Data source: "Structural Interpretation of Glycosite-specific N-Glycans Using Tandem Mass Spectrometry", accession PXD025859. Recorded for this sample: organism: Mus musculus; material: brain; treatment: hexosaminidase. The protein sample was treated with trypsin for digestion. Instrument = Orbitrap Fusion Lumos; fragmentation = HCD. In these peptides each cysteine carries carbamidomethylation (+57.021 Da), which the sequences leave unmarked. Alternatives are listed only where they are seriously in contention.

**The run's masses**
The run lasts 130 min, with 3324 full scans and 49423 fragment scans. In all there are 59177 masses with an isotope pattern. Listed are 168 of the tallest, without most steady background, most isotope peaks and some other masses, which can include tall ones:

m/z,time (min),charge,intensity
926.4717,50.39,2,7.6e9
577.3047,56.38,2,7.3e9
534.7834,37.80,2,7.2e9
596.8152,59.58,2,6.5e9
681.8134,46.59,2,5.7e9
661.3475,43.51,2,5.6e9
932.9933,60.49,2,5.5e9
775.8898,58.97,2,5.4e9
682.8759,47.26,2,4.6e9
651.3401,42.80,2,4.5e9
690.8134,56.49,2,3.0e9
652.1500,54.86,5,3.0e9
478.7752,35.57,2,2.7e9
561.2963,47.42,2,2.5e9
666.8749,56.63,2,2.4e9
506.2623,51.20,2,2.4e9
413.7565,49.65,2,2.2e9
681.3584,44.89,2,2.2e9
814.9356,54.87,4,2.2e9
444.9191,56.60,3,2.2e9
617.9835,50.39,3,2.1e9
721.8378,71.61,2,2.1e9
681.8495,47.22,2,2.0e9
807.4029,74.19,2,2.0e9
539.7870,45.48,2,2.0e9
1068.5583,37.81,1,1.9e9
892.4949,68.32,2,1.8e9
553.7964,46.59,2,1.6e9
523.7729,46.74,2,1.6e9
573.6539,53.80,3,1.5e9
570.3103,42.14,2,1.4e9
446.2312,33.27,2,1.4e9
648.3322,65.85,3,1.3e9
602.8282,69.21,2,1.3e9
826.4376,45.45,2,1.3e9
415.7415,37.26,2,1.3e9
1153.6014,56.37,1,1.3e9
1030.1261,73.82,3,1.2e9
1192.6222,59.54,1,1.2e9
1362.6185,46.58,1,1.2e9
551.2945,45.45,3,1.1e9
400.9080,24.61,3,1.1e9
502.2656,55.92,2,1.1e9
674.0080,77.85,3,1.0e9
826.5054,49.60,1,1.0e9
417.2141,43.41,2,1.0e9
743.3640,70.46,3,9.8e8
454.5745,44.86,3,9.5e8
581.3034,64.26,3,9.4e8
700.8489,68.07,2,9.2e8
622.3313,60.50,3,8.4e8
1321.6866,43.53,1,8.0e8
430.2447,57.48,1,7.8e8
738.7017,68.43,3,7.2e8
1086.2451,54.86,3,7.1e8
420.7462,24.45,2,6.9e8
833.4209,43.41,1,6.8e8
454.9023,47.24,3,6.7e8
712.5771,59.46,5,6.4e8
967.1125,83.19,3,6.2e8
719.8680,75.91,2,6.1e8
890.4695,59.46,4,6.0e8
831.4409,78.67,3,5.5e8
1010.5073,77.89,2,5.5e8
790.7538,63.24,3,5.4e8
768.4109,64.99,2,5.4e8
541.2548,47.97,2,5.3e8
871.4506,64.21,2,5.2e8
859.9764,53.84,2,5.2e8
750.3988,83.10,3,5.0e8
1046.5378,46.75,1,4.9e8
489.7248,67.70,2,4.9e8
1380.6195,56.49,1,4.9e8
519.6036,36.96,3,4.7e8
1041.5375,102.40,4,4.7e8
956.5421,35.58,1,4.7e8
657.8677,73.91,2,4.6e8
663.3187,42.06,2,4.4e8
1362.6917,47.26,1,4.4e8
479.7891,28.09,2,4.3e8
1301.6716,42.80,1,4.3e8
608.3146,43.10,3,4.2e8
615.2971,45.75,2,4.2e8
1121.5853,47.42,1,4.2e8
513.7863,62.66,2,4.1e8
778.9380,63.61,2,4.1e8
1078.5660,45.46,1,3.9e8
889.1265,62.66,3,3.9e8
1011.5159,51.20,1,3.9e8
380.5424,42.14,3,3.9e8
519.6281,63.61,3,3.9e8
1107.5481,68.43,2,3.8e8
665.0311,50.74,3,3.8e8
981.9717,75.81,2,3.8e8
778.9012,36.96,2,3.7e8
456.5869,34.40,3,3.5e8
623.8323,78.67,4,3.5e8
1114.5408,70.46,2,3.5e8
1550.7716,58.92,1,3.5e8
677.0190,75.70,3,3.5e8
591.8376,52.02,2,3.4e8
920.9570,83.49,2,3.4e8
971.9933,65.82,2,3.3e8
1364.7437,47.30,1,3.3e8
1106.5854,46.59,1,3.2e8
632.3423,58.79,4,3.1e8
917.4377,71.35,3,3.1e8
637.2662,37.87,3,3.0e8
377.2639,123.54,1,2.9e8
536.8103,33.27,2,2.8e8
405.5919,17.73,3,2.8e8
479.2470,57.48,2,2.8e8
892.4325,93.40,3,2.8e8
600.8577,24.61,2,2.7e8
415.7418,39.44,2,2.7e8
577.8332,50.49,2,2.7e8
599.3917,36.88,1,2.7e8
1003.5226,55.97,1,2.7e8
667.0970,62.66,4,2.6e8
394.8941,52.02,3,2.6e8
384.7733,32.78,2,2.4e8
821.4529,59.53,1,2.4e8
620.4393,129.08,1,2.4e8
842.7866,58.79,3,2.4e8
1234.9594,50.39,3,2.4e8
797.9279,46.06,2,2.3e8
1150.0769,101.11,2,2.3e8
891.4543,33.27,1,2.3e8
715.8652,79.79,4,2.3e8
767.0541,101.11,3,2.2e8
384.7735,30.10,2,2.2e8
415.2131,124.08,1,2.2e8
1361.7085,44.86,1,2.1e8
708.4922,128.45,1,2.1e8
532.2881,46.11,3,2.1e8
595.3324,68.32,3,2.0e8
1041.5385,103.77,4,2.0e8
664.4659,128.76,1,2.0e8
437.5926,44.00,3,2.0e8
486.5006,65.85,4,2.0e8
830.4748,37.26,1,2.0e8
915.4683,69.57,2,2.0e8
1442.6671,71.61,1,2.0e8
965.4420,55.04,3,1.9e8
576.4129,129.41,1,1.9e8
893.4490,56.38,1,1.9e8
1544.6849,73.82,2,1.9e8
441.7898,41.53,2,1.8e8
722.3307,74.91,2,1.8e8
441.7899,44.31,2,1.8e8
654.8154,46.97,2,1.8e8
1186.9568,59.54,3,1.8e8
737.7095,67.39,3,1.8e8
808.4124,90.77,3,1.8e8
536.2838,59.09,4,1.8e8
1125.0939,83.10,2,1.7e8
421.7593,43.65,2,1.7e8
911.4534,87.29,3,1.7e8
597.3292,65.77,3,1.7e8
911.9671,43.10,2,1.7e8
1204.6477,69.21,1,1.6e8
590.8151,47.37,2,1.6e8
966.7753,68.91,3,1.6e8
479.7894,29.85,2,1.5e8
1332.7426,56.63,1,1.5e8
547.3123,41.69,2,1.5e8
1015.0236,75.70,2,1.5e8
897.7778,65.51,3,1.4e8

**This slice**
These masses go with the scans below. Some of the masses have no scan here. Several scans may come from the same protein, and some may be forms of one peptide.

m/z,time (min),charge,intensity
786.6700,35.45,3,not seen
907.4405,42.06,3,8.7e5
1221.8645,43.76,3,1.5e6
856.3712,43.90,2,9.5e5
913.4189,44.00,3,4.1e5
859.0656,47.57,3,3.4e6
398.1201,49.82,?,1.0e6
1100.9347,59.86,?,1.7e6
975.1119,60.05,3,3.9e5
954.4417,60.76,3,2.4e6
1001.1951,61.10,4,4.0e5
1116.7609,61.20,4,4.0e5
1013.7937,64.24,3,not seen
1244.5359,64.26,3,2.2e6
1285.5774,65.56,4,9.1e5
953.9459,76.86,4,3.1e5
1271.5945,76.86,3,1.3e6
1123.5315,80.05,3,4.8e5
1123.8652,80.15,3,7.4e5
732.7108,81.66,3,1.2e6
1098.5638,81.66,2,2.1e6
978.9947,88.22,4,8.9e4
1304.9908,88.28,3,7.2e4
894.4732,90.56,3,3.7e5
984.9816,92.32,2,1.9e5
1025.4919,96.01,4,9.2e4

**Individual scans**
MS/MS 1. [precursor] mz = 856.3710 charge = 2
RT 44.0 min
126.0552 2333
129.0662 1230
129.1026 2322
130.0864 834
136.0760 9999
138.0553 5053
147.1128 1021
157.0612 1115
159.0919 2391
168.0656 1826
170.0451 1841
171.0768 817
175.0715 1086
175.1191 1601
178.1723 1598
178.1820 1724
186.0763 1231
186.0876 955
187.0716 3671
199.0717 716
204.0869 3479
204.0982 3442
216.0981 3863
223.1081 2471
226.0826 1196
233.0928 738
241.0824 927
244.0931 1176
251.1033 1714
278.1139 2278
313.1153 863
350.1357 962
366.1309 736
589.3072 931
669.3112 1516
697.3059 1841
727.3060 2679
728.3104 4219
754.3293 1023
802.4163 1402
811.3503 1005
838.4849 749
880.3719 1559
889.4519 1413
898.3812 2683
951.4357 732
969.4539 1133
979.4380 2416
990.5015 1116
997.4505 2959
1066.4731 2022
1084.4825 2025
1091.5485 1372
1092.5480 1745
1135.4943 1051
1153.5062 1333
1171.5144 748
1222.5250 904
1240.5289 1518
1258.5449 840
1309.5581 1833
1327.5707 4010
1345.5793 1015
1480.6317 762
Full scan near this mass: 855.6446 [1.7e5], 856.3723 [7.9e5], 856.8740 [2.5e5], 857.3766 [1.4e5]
Proposed sequence: TNWTGHGGSVSSSSYNA
Probability correct: 0.99
Peak assignments: 204.0982: y2 +NA | 216.0981: b2 +TN | 697.3059: b6 | 754.3293: b7 +G | 811.3503: b8 +G | 898.3812: b9 +S | 997.4505: b10 +V | 1084.4825: b11 +S | 1171.5144: b12 +S | 1258.5449: b13 +S | 1345.5793: b14 +S | 186.0876: y2-H2O | 187.0716: y2-NH3 | 350.1357: y3-NH3 | 199.0717: b2-NH3 | 880.3719: b9-H2O | 979.4380: b10-H2O | 1066.4731: b11-H2O | 1153.5062: b12-H2O | 1240.5289: b13-H2O | 1327.5707: b14-H2O | 669.3112: a6 | 969.4539: a10 | 157.0612: int. SS-H2O | 175.0715: int. SS | 223.1081: int. SY-CO | 233.0928: int. SY-H2O | 251.1033: int. SY | 278.1139: int. YN | 136.0760: Imm-Y | 159.0919: Imm-W

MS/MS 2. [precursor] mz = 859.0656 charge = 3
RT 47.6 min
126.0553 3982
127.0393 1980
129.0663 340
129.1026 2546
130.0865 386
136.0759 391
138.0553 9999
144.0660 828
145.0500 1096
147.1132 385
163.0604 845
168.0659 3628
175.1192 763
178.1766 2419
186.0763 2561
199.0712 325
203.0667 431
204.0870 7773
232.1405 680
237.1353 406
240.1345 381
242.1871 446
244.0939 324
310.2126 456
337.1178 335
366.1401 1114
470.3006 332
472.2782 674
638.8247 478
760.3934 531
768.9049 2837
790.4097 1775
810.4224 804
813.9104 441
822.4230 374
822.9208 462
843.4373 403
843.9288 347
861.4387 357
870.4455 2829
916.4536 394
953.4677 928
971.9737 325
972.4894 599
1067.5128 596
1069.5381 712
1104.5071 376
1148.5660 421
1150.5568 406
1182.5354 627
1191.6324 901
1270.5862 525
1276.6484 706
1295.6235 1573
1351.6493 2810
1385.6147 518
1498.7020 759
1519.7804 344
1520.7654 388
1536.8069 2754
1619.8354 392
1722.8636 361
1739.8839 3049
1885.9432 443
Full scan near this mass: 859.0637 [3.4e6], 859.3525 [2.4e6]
Proposed sequence: IKLDN(+1038.38)YSTQELGR
Probability correct: 0.90
Peak assignments: 175.1192: y1 +R | 232.1405: y2 +G | 790.4097: y7 | 953.4677: y8 +Y | 1067.5128: y9 +N | 1182.5354: y10 +D | 1295.6235: y11 +L | 242.1871: b2 +IK | 470.3006: b4 +LD | 138.0553: HexNAc fragment oxonium | 144.0660: HexNAc fragment oxonium | 168.0659: HexNAc-2H2O oxonium | 186.0763: HexNAc-H2O oxonium | 204.0870: HexNAc oxonium | 366.1401: HexHexNAc oxonium | 768.9049: Y0^2 | 870.4455: Y1^2 | 971.9737: Y2^2 | 1536.8069: Y0 | 1739.8839: Y1 | 1885.9432: Y1+Fuc | 136.0759: Imm-Y

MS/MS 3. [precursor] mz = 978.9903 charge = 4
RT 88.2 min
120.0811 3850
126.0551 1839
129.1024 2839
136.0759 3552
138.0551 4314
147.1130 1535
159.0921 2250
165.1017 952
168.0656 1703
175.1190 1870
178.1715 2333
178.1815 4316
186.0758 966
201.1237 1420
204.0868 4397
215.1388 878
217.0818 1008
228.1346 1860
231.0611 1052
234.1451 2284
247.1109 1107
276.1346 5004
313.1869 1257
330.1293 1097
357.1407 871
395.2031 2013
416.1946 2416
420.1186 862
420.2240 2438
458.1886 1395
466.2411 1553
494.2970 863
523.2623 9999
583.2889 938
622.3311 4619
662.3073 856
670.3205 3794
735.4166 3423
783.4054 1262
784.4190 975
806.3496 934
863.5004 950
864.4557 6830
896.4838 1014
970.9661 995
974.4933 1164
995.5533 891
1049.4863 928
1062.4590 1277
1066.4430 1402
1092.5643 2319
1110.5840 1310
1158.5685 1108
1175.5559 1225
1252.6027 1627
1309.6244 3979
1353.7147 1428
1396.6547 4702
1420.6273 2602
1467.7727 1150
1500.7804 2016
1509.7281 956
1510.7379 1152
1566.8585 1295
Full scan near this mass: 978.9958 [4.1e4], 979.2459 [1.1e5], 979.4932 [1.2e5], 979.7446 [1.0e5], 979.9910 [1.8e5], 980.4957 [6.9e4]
Proposed sequence: FQLSEGPSKPSPLVVQFTSEGSTLSGCDIELVGAGYR
Probability correct: 0.99
Peak assignments: 175.1190: y1 +R | 395.2031: y3 +GY | 466.2411: y4 +A | 523.2623: y5 +G | 622.3311: y6 +V | 735.4166: y7 +L | 864.4557: y8 +E | 1092.5643: y10 +DI | 1252.6027: y11 +C | 1309.6244: y12 +G | 1396.6547: y13 +S | 1509.7281: y14 +L | 276.1346: b2 +FQ | 662.3073: b6 | 974.4933: b9 +PSK | 1158.5685: b11 +PS | 1467.7727: b14 +PLV | 1566.8585: b15 +V | 201.1237: int. LS | 215.1388: int. TL | 217.0818: int. SE | 228.1346: int. VQ | 313.1869: int. PSK | 420.1186: int. SGCD | 494.2970: int. PSPLV | 120.0811: Imm-F | 136.0759: Imm-Y | 1510.7379: y14 iso1
Probably co-isolated: DDVQFDKDVLISYWSK (2+), giving 147.1130: y1 | 231.0611: b2 | 234.1451: y2 | 330.1293: b3 | 420.2240: y3 | 458.1886: b4 | 583.2889: y4 | 670.3205: y5 | 783.4054: y6 | 896.4838: y7 | 995.5533: y8 | 1110.5840: y9 | 1175.5559: b10 | 1500.7804: y12

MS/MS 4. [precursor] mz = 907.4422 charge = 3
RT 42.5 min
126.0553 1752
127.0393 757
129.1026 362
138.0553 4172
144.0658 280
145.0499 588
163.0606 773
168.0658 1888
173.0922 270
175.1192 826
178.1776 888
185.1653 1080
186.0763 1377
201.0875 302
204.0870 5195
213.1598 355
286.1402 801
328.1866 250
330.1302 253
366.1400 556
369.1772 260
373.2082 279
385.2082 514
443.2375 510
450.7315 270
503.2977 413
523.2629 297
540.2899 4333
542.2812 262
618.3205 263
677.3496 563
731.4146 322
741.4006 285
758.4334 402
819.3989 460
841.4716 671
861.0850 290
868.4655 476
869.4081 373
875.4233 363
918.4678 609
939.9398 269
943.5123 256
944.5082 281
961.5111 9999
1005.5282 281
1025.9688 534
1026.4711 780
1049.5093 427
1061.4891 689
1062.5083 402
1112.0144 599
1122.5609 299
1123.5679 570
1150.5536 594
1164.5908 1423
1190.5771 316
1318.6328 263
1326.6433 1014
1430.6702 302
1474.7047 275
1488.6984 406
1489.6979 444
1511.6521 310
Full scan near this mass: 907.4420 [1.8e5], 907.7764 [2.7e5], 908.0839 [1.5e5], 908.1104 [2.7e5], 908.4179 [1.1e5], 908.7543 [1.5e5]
Proposed sequence: VLDGLTAGSSSASQQQQQQ(+0.98)QHPPGNR
Probability correct: 0.40
Lower-ranked matches: VLDGLTAGSSSASQQQQQ(+0.98)QQHPPGNR, 0.30; VLDGLTAGSSSASQQQQQQQ(+0.98)HPPGNR, 0.25
Peak assignments, assuming the first: 175.1192: y1 +R | 443.2375: y4 +PGN | 540.2899: y5 +P | 677.3496: y6 +H | 1062.5083: y9 +QQ(+0.98)Q | 1190.5771: y10 +Q | 1318.6328: y11 +Q | 1025.9688: y19^2 | 1061.4891: y20^2 +A | 1112.0144: y21^2 +T | 213.1598: b2 +VL | 328.1866: b3 +D | 385.2082: b4 +G | 523.2629: y5-NH3 | 185.1653: a2 | 286.1402: int. LDG | 1026.4711: y19^2 iso1

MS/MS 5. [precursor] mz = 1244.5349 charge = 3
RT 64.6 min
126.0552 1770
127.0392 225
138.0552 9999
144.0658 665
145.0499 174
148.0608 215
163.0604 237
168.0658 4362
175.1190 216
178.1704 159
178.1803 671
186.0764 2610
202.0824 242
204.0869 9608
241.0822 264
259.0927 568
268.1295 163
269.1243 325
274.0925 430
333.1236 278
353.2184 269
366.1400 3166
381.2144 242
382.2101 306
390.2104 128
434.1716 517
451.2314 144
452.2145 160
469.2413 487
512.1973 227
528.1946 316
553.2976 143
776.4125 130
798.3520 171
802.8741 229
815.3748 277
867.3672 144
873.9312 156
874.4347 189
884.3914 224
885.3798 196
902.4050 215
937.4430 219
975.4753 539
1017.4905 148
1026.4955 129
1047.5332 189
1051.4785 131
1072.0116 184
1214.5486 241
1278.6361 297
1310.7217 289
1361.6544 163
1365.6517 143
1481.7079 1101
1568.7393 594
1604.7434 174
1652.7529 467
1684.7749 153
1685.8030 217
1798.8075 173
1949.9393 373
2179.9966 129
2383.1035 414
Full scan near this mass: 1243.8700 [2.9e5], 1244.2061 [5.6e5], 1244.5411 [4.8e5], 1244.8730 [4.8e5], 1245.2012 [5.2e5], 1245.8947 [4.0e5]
Proposed sequence: no peptide assigned

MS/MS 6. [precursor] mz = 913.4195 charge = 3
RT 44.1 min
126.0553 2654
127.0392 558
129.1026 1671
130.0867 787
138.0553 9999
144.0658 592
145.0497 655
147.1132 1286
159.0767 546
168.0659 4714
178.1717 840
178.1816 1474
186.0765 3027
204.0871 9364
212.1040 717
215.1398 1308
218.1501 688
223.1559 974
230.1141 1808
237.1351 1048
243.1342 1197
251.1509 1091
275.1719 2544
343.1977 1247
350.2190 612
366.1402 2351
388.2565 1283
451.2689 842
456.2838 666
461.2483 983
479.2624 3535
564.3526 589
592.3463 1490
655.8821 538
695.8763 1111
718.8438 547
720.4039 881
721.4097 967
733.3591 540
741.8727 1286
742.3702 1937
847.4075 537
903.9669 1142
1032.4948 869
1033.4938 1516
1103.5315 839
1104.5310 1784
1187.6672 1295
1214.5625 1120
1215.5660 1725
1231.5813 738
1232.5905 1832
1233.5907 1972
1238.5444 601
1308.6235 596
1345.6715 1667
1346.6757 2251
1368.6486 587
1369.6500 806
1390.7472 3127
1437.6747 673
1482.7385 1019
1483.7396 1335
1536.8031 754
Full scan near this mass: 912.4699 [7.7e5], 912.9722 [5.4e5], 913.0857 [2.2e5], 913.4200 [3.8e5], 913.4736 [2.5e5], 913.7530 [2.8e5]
Proposed sequence: KNITDLVEGAK with an N-glycan of about 1550 Da, composition not settled, taking the precursor as the M+1 isotope peak
Probability correct: 0.90
Peak assignments: 147.1132: y1 +K | 218.1501: y2 +A | 275.1719: y3 +G | 343.1977: b6^2 | 129.1026: y1-H2O | 130.0867: y1-NH3 | 138.0553: HexNAc fragment oxonium | 144.0658: HexNAc fragment oxonium | 168.0659: HexNAc-2H2O oxonium | 186.0765: HexNAc-H2O oxonium | 204.0871: HexNAc oxonium | 366.1402: HexHexNAc oxonium | 695.8763: Y1^2 | 1187.6672: Y0 | 1390.7472: Y1 | 1536.8031: Y1+Fuc | 215.1398: int. IT

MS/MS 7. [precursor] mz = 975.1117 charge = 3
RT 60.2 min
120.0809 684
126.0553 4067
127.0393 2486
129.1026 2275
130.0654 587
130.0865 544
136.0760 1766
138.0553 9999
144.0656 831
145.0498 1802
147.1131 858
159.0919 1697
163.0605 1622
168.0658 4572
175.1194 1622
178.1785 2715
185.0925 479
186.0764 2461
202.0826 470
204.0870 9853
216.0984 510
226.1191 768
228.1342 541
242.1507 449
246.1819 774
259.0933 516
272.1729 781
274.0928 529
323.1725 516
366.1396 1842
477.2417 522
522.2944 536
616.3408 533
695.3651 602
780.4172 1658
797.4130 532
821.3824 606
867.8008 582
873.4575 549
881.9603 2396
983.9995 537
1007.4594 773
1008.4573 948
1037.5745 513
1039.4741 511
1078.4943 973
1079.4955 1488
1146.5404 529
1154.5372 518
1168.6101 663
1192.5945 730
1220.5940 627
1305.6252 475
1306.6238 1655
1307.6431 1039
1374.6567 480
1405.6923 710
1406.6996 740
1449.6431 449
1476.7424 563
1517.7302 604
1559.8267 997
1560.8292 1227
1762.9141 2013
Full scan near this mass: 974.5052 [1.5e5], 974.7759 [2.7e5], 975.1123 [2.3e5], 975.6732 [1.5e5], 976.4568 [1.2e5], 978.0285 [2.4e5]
Proposed sequence: LGHTNASIMLFEVK plus an N-glycan near 1362 Da; its composition is open, taking the precursor as the M+1 isotope peak
Probability correct: 0.90
Peak assignments: 147.1131: y1 +K | 246.1819: y2 +V | 522.2944: y4 +FE | 1037.5745: y9 | 695.3651: y12^2 +HTN | 129.1026: y1-H2O | 130.0865: y1-NH3 | 138.0553: HexNAc fragment oxonium | 144.0656: HexNAc fragment oxonium | 168.0658: HexNAc-2H2O oxonium | 186.0764: HexNAc-H2O oxonium | 204.0870: HexNAc oxonium | 366.1396: HexHexNAc oxonium | 780.4172: Y0^2 | 881.9603: Y1^2 | 1559.8267: Y0 | 1762.9141: Y1 | 216.0984: int. TN | 120.0809: Imm-F | 1560.8292: Y0 iso1

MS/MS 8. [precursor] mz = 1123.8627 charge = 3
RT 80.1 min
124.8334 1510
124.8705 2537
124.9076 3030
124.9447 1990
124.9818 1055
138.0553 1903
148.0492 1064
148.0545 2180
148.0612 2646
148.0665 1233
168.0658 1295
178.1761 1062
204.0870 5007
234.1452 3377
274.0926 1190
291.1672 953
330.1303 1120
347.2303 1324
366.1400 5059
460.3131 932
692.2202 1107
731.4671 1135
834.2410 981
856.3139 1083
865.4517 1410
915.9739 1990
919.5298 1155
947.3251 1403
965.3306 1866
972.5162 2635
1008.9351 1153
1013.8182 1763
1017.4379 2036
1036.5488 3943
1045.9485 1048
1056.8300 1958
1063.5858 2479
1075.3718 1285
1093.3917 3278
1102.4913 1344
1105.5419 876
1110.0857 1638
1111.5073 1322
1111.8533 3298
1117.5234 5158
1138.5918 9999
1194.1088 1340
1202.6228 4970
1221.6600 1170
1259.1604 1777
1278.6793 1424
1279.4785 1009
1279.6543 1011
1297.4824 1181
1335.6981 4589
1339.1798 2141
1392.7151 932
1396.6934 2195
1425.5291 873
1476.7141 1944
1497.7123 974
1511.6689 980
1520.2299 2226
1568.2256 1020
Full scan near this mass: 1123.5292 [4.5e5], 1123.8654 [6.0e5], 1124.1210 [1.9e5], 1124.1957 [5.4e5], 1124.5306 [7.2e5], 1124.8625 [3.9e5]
Proposed sequence: EAKSCDCLQGFQLTHSLGGGTDSGMGTLLISK with an M+1 precursor
Probability correct: 0.30
Lower-ranked matches: EAKSCDCLQ(+0.98)GFQLTHSLGGGTDSGMGTLLISK, 0.10; EAKSCDCLQGFQ(+0.98)LTHSLGGGTDSGMGTLLISK, 0.10; something else, 0.50
Peak assignments, assuming the first: 234.1452: y2 +SK | 347.2303: y3 +I | 460.3131: y4 +L | 731.4671: y7 +GTL | 919.5298: y9 +GM | 1279.6543: y13 | 1568.2256: b30^2 | 1194.1088: y24-H2O^2 | 1117.5234: prec-H2O^3

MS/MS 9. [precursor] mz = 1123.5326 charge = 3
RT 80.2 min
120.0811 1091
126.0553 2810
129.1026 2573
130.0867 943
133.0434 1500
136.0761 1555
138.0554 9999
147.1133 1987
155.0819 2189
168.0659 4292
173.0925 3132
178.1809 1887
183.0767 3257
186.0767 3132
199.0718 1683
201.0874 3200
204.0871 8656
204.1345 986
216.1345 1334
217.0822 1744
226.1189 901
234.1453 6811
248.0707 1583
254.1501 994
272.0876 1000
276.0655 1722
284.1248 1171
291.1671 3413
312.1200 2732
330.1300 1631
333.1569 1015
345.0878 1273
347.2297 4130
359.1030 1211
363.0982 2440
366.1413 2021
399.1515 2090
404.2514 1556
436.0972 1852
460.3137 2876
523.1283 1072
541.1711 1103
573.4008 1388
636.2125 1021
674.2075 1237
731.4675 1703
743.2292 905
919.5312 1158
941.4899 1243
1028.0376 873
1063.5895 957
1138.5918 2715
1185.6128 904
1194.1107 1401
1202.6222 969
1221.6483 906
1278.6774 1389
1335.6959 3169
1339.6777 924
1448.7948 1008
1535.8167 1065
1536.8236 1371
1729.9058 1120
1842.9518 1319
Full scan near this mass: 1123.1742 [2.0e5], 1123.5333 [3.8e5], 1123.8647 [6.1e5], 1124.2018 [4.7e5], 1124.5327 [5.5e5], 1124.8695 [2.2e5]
Proposed sequence: EAKSCDCLQGFQLTHSLGGGTDSGMGTLLISK
Probability correct: 0.90
Peak assignments: 147.1133: y1 +K | 234.1453: y2 +S | 347.2297: y3 +I | 460.3137: y4 +L | 573.4008: y5 +L | 731.4675: y7 +GT | 919.5312: y9 +GM | 1339.6777: y26^2 | 201.0874: b2 +EA | 129.1026: y1-H2O | 130.0867: y1-NH3 | 216.1345: y2-H2O | 1028.0376: y21-H2O^2 | 1194.1107: y24-H2O^2 | 183.0767: b2-H2O | 173.0925: a2 | 333.1569: int. QGF | 345.0878: int. SCD-H2O | 363.0982: int. SCD | 436.0972: int. CDC | 523.1283: int. SCDC | 120.0811: Imm-F | 133.0434: Imm-C(cam)

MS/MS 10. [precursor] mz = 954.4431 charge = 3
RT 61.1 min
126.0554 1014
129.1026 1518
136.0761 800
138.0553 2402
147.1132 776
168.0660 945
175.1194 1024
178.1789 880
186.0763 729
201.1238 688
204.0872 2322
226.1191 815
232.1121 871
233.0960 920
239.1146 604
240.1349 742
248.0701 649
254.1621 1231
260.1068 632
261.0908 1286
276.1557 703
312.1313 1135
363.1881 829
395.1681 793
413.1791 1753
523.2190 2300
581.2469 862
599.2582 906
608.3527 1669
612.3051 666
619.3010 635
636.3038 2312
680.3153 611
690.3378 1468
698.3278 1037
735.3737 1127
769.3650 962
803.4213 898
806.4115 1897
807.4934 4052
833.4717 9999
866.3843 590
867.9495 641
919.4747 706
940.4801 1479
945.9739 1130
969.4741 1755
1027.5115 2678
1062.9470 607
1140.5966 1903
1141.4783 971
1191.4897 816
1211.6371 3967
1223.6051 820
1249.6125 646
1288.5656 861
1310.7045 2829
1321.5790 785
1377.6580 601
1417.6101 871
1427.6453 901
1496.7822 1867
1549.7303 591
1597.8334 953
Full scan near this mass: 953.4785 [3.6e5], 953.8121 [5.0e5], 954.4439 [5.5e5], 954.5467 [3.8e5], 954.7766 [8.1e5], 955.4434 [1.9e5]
Proposed sequence: RPVSVS(+79.97)PSSSQEISENQYAVICSEK
Probability correct: 0.50
Lower-ranked matches: RPVS(+79.97)VSPSSSQEISENQYAVICSEK, 0.30; something else, 0.20
Peak assignments, assuming the first: 147.1132: y1 +K | 276.1557: y2 +E | 363.1881: y3 +S | 523.2190: y4 +C | 636.3038: y5 +I | 735.3737: y6 +V | 806.4115: y7 +A | 969.4741: y8 +Y | 1427.6453: y12 | 254.1621: b2 +RP | 1321.5790: b12 | 129.1026: y1-H2O | 608.3527: b6-H3PO4 | 1223.6051: b12-H3PO4 | 612.3051: b12-H3PO4^2 | 136.0761: Imm-Y

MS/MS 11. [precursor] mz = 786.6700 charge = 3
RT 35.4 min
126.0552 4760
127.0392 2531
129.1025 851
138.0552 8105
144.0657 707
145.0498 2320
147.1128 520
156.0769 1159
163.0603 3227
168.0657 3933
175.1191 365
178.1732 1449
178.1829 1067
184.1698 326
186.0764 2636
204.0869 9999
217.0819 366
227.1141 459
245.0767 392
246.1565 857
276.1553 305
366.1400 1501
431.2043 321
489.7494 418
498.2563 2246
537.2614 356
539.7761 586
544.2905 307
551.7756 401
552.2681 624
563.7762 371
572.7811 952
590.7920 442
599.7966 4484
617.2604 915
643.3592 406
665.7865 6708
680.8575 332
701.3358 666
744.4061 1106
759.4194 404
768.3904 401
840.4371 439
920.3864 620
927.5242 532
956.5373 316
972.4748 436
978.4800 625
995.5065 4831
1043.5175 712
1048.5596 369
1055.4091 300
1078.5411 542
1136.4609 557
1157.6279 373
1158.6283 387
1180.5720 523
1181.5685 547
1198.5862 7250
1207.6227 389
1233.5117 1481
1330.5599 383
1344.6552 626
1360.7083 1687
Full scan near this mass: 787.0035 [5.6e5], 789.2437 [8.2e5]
Proposed sequence: no reliable match

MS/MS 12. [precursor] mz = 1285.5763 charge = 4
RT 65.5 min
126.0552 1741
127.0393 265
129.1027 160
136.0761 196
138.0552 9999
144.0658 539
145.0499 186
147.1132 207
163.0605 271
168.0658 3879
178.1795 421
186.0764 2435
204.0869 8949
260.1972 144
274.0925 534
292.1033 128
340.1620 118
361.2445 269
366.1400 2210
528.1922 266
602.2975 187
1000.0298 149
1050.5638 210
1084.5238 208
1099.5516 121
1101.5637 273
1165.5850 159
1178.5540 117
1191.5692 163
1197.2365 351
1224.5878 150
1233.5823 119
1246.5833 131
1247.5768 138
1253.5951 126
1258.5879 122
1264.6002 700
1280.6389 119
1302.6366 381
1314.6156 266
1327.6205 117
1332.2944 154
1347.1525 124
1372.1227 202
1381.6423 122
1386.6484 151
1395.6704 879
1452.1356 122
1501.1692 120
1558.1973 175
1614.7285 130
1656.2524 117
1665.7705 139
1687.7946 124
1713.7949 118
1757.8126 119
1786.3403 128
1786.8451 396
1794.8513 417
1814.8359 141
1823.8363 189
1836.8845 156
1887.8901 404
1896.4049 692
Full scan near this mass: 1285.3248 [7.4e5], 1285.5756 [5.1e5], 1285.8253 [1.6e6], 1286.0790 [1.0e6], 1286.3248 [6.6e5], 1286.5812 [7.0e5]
Proposed sequence: YPNQVYYRPVDQYSNQNNFVHDCVNITIK carrying about 1550 Da of N-glycan of unsettled composition, taking the precursor as the M+1 isotope peak
Probability correct: 0.90
Peak assignments: 147.1132: y1 +K | 260.1972: y2 +I | 361.2445: y3 +T | 1099.5516: y9 | 602.2975: b5 | 1084.5238: b8 +YYR | 1280.6389: b10 +PV | 1395.6704: b11 +D | 1887.8901: b15 | 1501.1692: b24^2 | 1558.1973: b25^2 +N | 1614.7285: b26^2 +I | 129.1027: y1-H2O | 1656.2524: b27-H2O^2 | 138.0552: HexNAc fragment oxonium | 144.0658: HexNAc fragment oxonium | 168.0658: HexNAc-2H2O oxonium | 186.0764: HexNAc-H2O oxonium | 204.0869: HexNAc oxonium | 366.1400: HexHexNAc oxonium | 528.1922: Hex2HexNAc oxonium | 1264.6002: Y1^3 | 1332.2944: Y2^3 | 1794.8513: Y0^2 | 1896.4049: Y1^2 | 340.1620: int. PNQ | 136.0761: Imm-Y

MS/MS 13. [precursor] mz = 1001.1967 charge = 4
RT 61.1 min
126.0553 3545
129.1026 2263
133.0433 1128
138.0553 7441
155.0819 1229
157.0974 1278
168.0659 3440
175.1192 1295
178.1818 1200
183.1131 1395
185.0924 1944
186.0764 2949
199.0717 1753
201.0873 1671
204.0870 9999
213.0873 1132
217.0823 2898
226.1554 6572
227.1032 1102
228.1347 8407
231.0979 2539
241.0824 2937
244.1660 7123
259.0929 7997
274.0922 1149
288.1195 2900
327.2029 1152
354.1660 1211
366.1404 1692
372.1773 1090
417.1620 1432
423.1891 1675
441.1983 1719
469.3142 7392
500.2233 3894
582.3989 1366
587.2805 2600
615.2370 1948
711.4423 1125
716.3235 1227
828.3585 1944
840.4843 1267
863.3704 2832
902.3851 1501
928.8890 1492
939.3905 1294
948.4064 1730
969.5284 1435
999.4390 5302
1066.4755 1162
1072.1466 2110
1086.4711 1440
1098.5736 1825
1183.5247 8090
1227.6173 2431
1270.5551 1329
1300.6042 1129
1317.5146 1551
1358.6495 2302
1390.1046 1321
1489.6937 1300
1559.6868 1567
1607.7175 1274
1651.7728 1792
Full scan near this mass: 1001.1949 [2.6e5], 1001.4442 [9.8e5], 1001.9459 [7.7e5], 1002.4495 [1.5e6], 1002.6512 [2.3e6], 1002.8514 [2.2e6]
Proposed sequence: EEISEAEPGGGSSGDGRPPEESTQEMMEEEEEIPKPK
Probability correct: 0.90
Peak assignments: 244.1660: y2 +PK | 469.3142: y4 +PK | 582.3989: y5 +I | 711.4423: y6 +E | 840.4843: y7 +E | 969.5284: y8 +E | 1098.5736: y9 +E | 1227.6173: y10 +E | 1358.6495: y11 +M | 1489.6937: y12 +M | 1300.6042: y22^2 | 1607.7175: y30^2 | 1072.1466: y30^3 | 259.0929: b2 +EE | 372.1773: b3 +I | 129.1026: y1-H2O | 226.1554: y2-H2O | 241.0824: b2-H2O | 354.1660: b3-H2O | 441.1983: b4-H2O | 231.0979: a2 | 288.1195: int. SEA | 417.1620: int. SEAE

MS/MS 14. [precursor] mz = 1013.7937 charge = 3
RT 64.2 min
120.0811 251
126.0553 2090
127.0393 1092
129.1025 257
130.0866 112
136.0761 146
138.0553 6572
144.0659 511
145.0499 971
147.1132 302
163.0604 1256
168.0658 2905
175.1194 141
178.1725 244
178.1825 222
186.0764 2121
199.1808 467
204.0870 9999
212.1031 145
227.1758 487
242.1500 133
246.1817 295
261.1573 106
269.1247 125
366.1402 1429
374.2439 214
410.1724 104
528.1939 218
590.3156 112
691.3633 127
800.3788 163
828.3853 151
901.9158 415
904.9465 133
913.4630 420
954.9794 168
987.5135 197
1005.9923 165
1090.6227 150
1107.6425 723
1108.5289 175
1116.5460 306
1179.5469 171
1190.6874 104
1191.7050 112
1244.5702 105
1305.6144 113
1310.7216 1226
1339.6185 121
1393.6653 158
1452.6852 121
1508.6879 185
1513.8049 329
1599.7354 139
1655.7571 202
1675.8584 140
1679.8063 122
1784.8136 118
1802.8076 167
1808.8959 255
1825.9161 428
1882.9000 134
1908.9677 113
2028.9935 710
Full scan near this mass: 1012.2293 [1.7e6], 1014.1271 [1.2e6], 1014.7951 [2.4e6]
Proposed sequence: LQDTPGNLTADCTEGQTEGSCLTTDLNK
Probability correct: 0.90
Peak assignments: 147.1132: y1 +K | 261.1573: y2 +N | 374.2439: y3 +L | 590.3156: y5 +TD | 691.3633: y6 +T | 1108.5289: y10 | 242.1500: b2 +LQ | 1802.8076: b17 | 129.1025: y1-H2O | 130.0866: y1-NH3

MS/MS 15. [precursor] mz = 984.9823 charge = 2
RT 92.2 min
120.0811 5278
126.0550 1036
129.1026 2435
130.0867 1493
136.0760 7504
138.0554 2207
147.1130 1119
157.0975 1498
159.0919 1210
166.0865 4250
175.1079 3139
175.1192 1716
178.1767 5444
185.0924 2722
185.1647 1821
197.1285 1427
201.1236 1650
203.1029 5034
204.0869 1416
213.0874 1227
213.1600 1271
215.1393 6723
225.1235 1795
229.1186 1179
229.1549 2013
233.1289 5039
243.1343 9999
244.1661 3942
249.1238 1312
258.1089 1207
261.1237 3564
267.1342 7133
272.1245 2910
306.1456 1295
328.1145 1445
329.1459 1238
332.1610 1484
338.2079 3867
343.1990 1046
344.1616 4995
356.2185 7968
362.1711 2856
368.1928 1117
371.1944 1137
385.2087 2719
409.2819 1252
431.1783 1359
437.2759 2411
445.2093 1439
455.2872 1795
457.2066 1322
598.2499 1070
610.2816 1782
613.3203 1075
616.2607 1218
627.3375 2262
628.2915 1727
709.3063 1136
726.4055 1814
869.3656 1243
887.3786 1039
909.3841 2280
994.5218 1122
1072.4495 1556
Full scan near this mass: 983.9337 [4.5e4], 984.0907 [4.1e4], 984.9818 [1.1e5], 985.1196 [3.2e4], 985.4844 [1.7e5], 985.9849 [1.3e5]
Proposed sequence: EILVGDVGQTVDDPYTTF
Probability correct: 0.90
Peak assignments: 166.0865: y1 +F | 267.1342: y2 +T | 243.1343: b2 +EI | 356.2185: b3 +L | 455.2872: b4 +V | 627.3375: b6 +GD | 726.4055: b7 +V | 249.1238: y2-H2O | 225.1235: b2-H2O | 338.2079: b3-H2O | 437.2759: b4-H2O | 994.5218: b10-H2O | 215.1393: a2 | 129.1026: int. VG-CO | 157.0975: int. VG | 175.1079: int. TT-CO | 185.0924: int. DP-CO | 185.1647: int. LV-CO | 201.1236: int. TV | 203.1029: int. TT | 213.0874: int. DP | 213.1600: int. LV | 233.1289: int. PY-CO | 261.1237: int. PY | 272.1245: int. VGD | 328.1145: int. DDP | 329.1459: int. GDVG | 344.1616: int. PYT-H2O | 362.1711: int. PYT | 371.1944: int. VGDV | 385.2087: int. LVGD | 431.1783: int. TVDD | 120.0811: Imm-F | 136.0760: Imm-Y

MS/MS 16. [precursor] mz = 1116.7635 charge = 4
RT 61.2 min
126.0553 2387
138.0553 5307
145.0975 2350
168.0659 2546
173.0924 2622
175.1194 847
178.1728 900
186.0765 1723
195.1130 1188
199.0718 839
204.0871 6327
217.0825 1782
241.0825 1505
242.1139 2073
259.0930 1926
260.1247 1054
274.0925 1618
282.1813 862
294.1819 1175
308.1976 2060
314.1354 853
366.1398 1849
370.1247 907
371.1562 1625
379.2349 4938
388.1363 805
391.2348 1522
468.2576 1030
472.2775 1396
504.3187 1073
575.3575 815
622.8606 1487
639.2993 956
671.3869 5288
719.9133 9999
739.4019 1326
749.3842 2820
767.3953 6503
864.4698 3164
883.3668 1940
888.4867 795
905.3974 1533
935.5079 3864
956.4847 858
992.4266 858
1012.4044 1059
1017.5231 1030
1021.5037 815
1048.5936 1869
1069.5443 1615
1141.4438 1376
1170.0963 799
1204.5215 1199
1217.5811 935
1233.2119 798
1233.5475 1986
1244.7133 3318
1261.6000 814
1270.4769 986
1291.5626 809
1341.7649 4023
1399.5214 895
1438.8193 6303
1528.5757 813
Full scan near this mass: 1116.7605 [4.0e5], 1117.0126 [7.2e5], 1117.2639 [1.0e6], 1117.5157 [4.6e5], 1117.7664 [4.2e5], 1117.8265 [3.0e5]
Proposed sequence: TASEPPLAPPVSEEEDEEEEEEEDDNEPPPVIAPRPEHTK
Probability correct: 0.90
Peak assignments: 864.4698: y7 | 935.5079: y8 +A | 468.2576: y8^2 | 1048.5936: y9 +I | 1244.7133: y11 +PV | 622.8606: y11^2 | 1341.7649: y12 +P | 671.3869: y12^2 | 1438.8193: y13 +P | 719.9133: y13^2 | 956.4847: y17^2 | 1233.2119: y32^3 | 173.0924: b2 +TA | 260.1247: b3 +S | 767.3953: b8 | 242.1139: b3-H2O | 371.1562: b4-H2O | 749.3842: b8-H2O | 145.0975: a2 | 739.4019: a8 | 195.1130: int. PP | 199.0718: int. SE-H2O | 217.0825: int. SE | 241.0825: int. EE-H2O | 259.0930: int. EE | 282.1813: int. PLA | 294.1819: int. PPV | 308.1976: int. PPL | 314.1354: int. SEP | 370.1247: int. EEE-H2O | 379.2349: int. PPLA | 388.1363: int. EEE | 391.2348: int. PPPV | 504.3187: int. PPPVI | 575.3575: int. PLAPPV | 639.2993: int. PPVSEE | 1233.5475: y32^3 iso1

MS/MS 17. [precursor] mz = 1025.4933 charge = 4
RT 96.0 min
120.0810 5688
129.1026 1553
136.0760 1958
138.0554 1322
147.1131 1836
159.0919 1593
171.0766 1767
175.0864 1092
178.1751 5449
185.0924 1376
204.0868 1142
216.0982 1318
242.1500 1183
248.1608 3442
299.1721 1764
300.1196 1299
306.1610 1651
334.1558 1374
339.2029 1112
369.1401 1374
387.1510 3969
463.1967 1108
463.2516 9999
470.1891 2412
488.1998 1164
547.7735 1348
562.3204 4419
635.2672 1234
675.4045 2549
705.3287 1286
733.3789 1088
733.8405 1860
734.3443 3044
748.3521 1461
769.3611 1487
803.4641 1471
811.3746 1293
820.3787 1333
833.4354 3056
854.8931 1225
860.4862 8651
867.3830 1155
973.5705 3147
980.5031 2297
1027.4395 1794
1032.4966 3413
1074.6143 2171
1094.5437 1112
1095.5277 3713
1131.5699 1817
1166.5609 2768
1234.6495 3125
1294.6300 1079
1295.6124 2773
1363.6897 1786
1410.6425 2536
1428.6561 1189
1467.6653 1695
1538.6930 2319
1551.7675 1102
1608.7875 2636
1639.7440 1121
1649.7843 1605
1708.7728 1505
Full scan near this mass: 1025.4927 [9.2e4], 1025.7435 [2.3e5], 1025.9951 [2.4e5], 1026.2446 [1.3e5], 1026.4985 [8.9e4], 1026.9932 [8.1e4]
Proposed sequence: QPLQFHVFDAEDGATSPSSDTFLGSTECTLGQIVSQTK
Probability correct: 0.90
Peak assignments: 147.1131: y1 +K | 248.1608: y2 +T | 463.2516: y4 +SQ | 562.3204: y5 +V | 675.4045: y6 +I | 803.4641: y7 +Q | 860.4862: y8 +G | 973.5705: y9 +L | 1074.6143: y10 +T | 1234.6495: y11 +C | 1363.6897: y12 +E | 1551.7675: y14 +ST | 1608.7875: y15 +G | 339.2029: b3 +QPL | 129.1026: y1-H2O | 733.3789: b6-H2O | 833.4354: b7-NH3 | 980.5031: b8-NH3 | 1094.5437: b9-H2O | 1095.5277: b9-NH3 | 547.7735: b9-H2O^2 | 1166.5609: b10-NH3 | 1294.6300: b11-H2O | 1295.6124: b11-NH3 | 1410.6425: b12-NH3 | 705.3287: b12-H2O^2 | 1467.6653: b13-NH3 | 733.8405: b13-H2O^2 | 1538.6930: b14-NH3 | 769.3611: b14-H2O^2 | 1639.7440: b15-NH3 | 820.3787: b15-NH3^2 | 185.0924: int. SP | 216.0982: int. SQ | 242.1500: int. LQ | 299.1721: int. LGQ | 387.1510: int. PSSD | 488.1998: int. PSSDT | 635.2672: int. PSSDTF | 120.0810: Imm-F | 734.3443: b13-H2O^2 iso1

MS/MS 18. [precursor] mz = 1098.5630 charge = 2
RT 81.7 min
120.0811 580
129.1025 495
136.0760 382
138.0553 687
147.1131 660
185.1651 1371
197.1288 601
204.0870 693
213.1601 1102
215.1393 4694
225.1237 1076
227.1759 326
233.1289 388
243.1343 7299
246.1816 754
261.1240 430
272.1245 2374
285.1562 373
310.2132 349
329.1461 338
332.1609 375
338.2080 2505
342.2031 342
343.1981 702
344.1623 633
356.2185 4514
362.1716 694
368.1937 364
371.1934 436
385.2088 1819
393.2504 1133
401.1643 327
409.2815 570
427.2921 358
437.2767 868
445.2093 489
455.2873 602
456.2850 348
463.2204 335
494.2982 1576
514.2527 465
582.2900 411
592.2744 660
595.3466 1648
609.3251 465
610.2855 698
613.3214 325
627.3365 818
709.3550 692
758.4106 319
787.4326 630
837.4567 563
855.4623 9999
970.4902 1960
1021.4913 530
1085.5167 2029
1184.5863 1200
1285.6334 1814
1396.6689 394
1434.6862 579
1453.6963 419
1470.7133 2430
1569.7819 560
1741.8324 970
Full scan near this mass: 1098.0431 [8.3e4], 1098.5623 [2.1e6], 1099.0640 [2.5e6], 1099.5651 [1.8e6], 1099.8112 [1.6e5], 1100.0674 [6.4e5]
Compared with scan 15, the neutral mass is about 227.16 Da heavier. The peaks in common include scan 15's b2, b3, b4 and b6. Shifted by that mass: scan 15's y1 to 393.2504 (y3 here), y2 to 494.2982 (y4 here).
Proposed sequence: EILVGDVGQTVDDPYTTFVK
Probability correct: 0.99
Peak assignments: 147.1131: y1 +K | 246.1816: y2 +V | 393.2504: y3 +F | 494.2982: y4 +T | 595.3466: y5 +T | 758.4106: y6 +Y | 855.4623: y7 +P | 970.4902: y8 +D | 1085.5167: y9 +D | 1184.5863: y10 +V | 1285.6334: y11 +T | 1470.7133: y13 +GQ | 1569.7819: y14 +V | 1741.8324: y16 +GD | 243.1343: b2 +EI | 356.2185: b3 +L | 455.2873: b4 +V | 627.3365: b6 +GD | 129.1025: y1-H2O | 837.4567: y7-H2O | 1396.6689: y12-NH3 | 1453.6963: y13-NH3 | 225.1237: b2-H2O | 338.2080: b3-H2O | 437.2767: b4-H2O | 609.3251: b6-H2O | 215.1393: a2 | 427.2921: a4 | 185.1651: int. LV-CO | 213.1601: int. LV | 227.1759: int. IL | 233.1289: int. PY-CO | 261.1240: int. PY | 272.1245: int. VGD | 285.1562: int. VGQ | 329.1461: int. GDVG | 344.1623: int. PYT-H2O | 362.1716: int. PYT | 371.1934: int. VGDV | 385.2088: int. LVGD | 463.2204: int. PYTT | 610.2855: int. PYTTF | 709.3550: int. PYTTFV | 120.0811: Imm-F | 136.0760: Imm-Y

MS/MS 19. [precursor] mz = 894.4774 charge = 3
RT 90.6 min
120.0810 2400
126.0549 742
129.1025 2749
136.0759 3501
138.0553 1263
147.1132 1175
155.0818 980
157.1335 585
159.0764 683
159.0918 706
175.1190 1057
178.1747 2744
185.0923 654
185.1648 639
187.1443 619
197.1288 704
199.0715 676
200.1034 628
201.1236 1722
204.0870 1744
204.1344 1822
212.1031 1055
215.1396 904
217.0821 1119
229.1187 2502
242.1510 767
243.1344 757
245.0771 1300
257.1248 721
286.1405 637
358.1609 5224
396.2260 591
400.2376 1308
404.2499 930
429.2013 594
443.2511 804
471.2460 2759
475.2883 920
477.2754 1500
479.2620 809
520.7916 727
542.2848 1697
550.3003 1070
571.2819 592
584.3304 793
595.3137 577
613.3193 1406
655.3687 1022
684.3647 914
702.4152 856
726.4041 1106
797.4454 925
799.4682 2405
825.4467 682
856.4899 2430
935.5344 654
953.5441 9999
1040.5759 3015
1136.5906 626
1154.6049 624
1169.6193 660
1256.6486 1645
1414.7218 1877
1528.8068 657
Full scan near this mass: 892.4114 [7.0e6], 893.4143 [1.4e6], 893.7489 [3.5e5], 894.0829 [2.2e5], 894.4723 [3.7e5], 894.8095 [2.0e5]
Proposed sequence: LDEILAAAQQTISASESPGPGGLASLGK
Probability correct: 0.99
Peak assignments: 147.1132: y1 +K | 204.1344: y2 +G | 404.2499: y4 +SL | 475.2883: y5 +A | 702.4152: y8 +GGL | 799.4682: y9 +P | 400.2376: y9^2 | 856.4899: y10 +G | 953.5441: y11 +P | 477.2754: y11^2 | 1040.5759: y12 +S | 520.7916: y12^2 | 1169.6193: y13 +E | 1256.6486: y14 +S | 1414.7218: y16 +SA | 229.1187: b2 +LD | 358.1609: b3 +E | 471.2460: b4 +I | 584.3304: b5 +L | 655.3687: b6 +A | 726.4041: b7 +A | 797.4454: b8 +A | 1154.6049: b11 +QQT | 129.1025: y1-H2O | 935.5344: y11-H2O | 1136.5906: b11-H2O | 201.1236: a2 | 443.2511: a4 | 155.0818: int. PG | 159.0764: int. SA | 185.0923: int. SP | 187.1443: int. TI-CO | 197.1288: int. TI-H2O | 199.0715: int. SE-H2O | 200.1034: int. AQ | 212.1031: int. GPG | 215.1396: int. TI | 217.0821: int. SE | 242.1510: int. GLA | 243.1344: int. EI | 245.0771: int. DE | 257.1248: int. QQ | 396.2260: int. PGGLA | 479.2620: int. PGPGGL

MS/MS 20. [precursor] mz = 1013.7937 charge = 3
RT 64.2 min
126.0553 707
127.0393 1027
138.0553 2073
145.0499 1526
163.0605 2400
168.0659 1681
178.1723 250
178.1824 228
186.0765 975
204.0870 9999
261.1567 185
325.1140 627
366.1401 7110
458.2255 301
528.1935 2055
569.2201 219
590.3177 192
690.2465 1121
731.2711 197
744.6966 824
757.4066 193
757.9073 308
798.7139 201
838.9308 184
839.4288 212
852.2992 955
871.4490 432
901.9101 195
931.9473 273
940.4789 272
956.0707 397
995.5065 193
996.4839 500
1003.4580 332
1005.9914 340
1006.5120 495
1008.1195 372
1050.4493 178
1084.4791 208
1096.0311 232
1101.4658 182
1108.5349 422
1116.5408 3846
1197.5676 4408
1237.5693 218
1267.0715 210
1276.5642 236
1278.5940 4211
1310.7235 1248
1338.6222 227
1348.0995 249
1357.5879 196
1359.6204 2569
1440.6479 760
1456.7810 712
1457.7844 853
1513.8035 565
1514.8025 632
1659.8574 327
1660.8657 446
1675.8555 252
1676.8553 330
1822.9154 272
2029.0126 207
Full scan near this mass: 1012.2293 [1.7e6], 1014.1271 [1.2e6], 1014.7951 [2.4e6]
Same precursor as scan 14 and at about the same time. The peaks in common include scan 14's y2, y5 and y10.
Proposed sequence: LQDTPGNLTADCTEGQTEGSCLTTDLNK
Probability correct: 0.90
Peak assignments: 261.1567: y2 +NK | 590.3177: y5 +TDL | 1108.5349: y10 | 1237.5693: y11 +E | 1338.6222: y12 +T | 1050.4493: y19^2 | 458.2255: b4 | 839.4288: b8 | 940.4789: b9 +T | 1008.1195: prec-NH3^3

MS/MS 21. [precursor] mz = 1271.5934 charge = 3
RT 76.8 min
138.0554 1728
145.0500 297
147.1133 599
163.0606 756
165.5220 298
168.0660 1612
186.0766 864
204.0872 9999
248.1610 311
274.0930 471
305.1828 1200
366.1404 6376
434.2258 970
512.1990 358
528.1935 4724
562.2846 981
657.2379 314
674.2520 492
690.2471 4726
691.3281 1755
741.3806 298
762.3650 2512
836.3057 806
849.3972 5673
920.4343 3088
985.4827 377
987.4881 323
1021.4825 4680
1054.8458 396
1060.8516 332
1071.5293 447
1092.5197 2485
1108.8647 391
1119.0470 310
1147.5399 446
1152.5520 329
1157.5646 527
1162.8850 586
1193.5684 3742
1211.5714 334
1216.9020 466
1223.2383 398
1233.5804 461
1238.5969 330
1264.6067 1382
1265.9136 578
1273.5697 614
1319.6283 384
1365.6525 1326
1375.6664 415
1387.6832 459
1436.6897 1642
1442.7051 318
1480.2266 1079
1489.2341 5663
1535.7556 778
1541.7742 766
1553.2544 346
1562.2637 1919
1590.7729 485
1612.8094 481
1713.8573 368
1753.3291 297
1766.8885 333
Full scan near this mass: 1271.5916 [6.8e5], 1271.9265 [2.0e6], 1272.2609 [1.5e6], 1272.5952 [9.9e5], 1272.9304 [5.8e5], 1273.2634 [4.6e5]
Proposed sequence: LNPN(+1038.38)VTLDGDSLVATATATASAEQEGTK
Probability correct: 0.90
Peak assignments: 147.1133: y1 +K | 248.1610: y2 +T | 305.1828: y3 +G | 434.2258: y4 +E | 562.2846: y5 +Q | 691.3281: y6 +E | 762.3650: y7 +A | 849.3972: y8 +S | 920.4343: y9 +A | 1021.4825: y10 +T | 1092.5197: y11 +A | 1193.5684: y12 +T | 1264.6067: y13 +A | 1365.6525: y14 +T | 1436.6897: y15 +A | 1535.7556: y16 +V | 1119.0470: y23^2 | 138.0554: HexNAc fragment oxonium | 168.0660: HexNAc-2H2O oxonium | 186.0766: HexNAc-H2O oxonium | 204.0872: HexNAc oxonium | 366.1404: HexHexNAc oxonium | 512.1990: HexHexNAcFuc oxonium | 528.1935: Hex2HexNAc oxonium | 1060.8516: Y2^3 | 1387.6832: Y0^2 | 1489.2341: Y1^2 | 1562.2637: Y1+Fuc^2 | 1590.7729: Y2^2

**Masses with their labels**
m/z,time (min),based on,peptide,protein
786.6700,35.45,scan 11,unknown,-
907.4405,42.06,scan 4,VLDGLTAGSSSASQQQQQQ(+0.98)QHPPGNR (site uncertain),Stxbp5
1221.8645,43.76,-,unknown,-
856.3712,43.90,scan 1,TNWTGHGGSVSSSSYNA,Pgd
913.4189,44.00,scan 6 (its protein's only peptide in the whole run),"KNITDLVEGAK with an N-glycan of about 1550 Da, composition not settled, taking the precursor as the M+1 isotope peak",Slc44a2 (rests on one peptide)
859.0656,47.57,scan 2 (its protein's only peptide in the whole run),IKLDN(+1038.38)YSTQELGR,Nt5e (rests on one peptide)
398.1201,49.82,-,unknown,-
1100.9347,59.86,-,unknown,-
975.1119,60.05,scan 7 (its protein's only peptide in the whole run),"LGHTNASIMLFEVK with an N-glycan of about 1362 Da, composition not settled, taking the precursor as the M+1 isotope peak",NTM (or a close relative) (rests on one peptide)
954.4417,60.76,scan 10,RPVSVS(+79.97)PSSSQEISENQYAVICSEK (site uncertain),Stxbp5
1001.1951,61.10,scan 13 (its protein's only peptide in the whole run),EEISEAEPGGGSSGDGRPPEESTQEMMEEEEEIPKPK,Gspt1 (rests on one peptide)
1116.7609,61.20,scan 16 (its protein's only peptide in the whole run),TASEPPLAPPVSEEEDEEEEEEEDDNEPPPVIAPRPEHTK,Pak3 (rests on one peptide)
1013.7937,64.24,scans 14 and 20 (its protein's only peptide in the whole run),LQDTPGNLTADCTEGQTEGSCLTTDLNK,Ica1l (rests on one peptide)
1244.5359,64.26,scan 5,unknown,-
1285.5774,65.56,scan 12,"YPNQVYYRPVDQYSNQNNFVHDCVNITIK carrying about 1550 Da of N-glycan of unsettled composition, taking the precursor as the M+1 isotope peak",Prnp
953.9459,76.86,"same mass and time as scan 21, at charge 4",LNPN(+1038.38)VTLDGDSLVATATATASAEQEGTK,Icam5
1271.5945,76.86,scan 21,LNPN(+1038.38)VTLDGDSLVATATATASAEQEGTK,Icam5
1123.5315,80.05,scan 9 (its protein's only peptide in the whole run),EAKSCDCLQGFQLTHSLGGGTDSGMGTLLISK,Tubulin beta chain (A0ABI0NQK9) (rests on one peptide)
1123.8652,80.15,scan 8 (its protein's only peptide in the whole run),EAKSCDCLQGFQLTHSLGGGTDSGMGTLLISK with an M+1 precursor (only a guess),"Tubulin beta chain (A0ABI0NQK9), if the peptide is right (rests on one peptide)"
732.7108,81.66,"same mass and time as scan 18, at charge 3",EILVGDVGQTVDDPYTTFVK,Cfl1
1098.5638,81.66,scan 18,EILVGDVGQTVDDPYTTFVK,Cfl1
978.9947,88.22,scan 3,FQLSEGPSKPSPLVVQFTSEGSTLSGCDIELVGAGYR,Sgip1
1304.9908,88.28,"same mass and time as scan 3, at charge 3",FQLSEGPSKPSPLVVQFTSEGSTLSGCDIELVGAGYR,Sgip1
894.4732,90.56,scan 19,LDEILAAAQQTISASESPGPGGLASLGK,Shank1
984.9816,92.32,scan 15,EILVGDVGQTVDDPYTTF,Cfl1
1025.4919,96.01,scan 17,QPLQFHVFDAEDGATSPSSDTFLGSTECTLGQIVSQTK,Cpne6

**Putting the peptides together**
- Scans 4 and 10: 2 peptides of Syntaxin-binding protein 5 (Stxbp5, Q8K400). These scans cover residues 9-34 and 898-922 of its 1152 residues.
- Scans 15 and 18: 2 peptides of Cofilin-1 (Cfl1, P18760). These scans cover residues 54-73 of its 166 residues.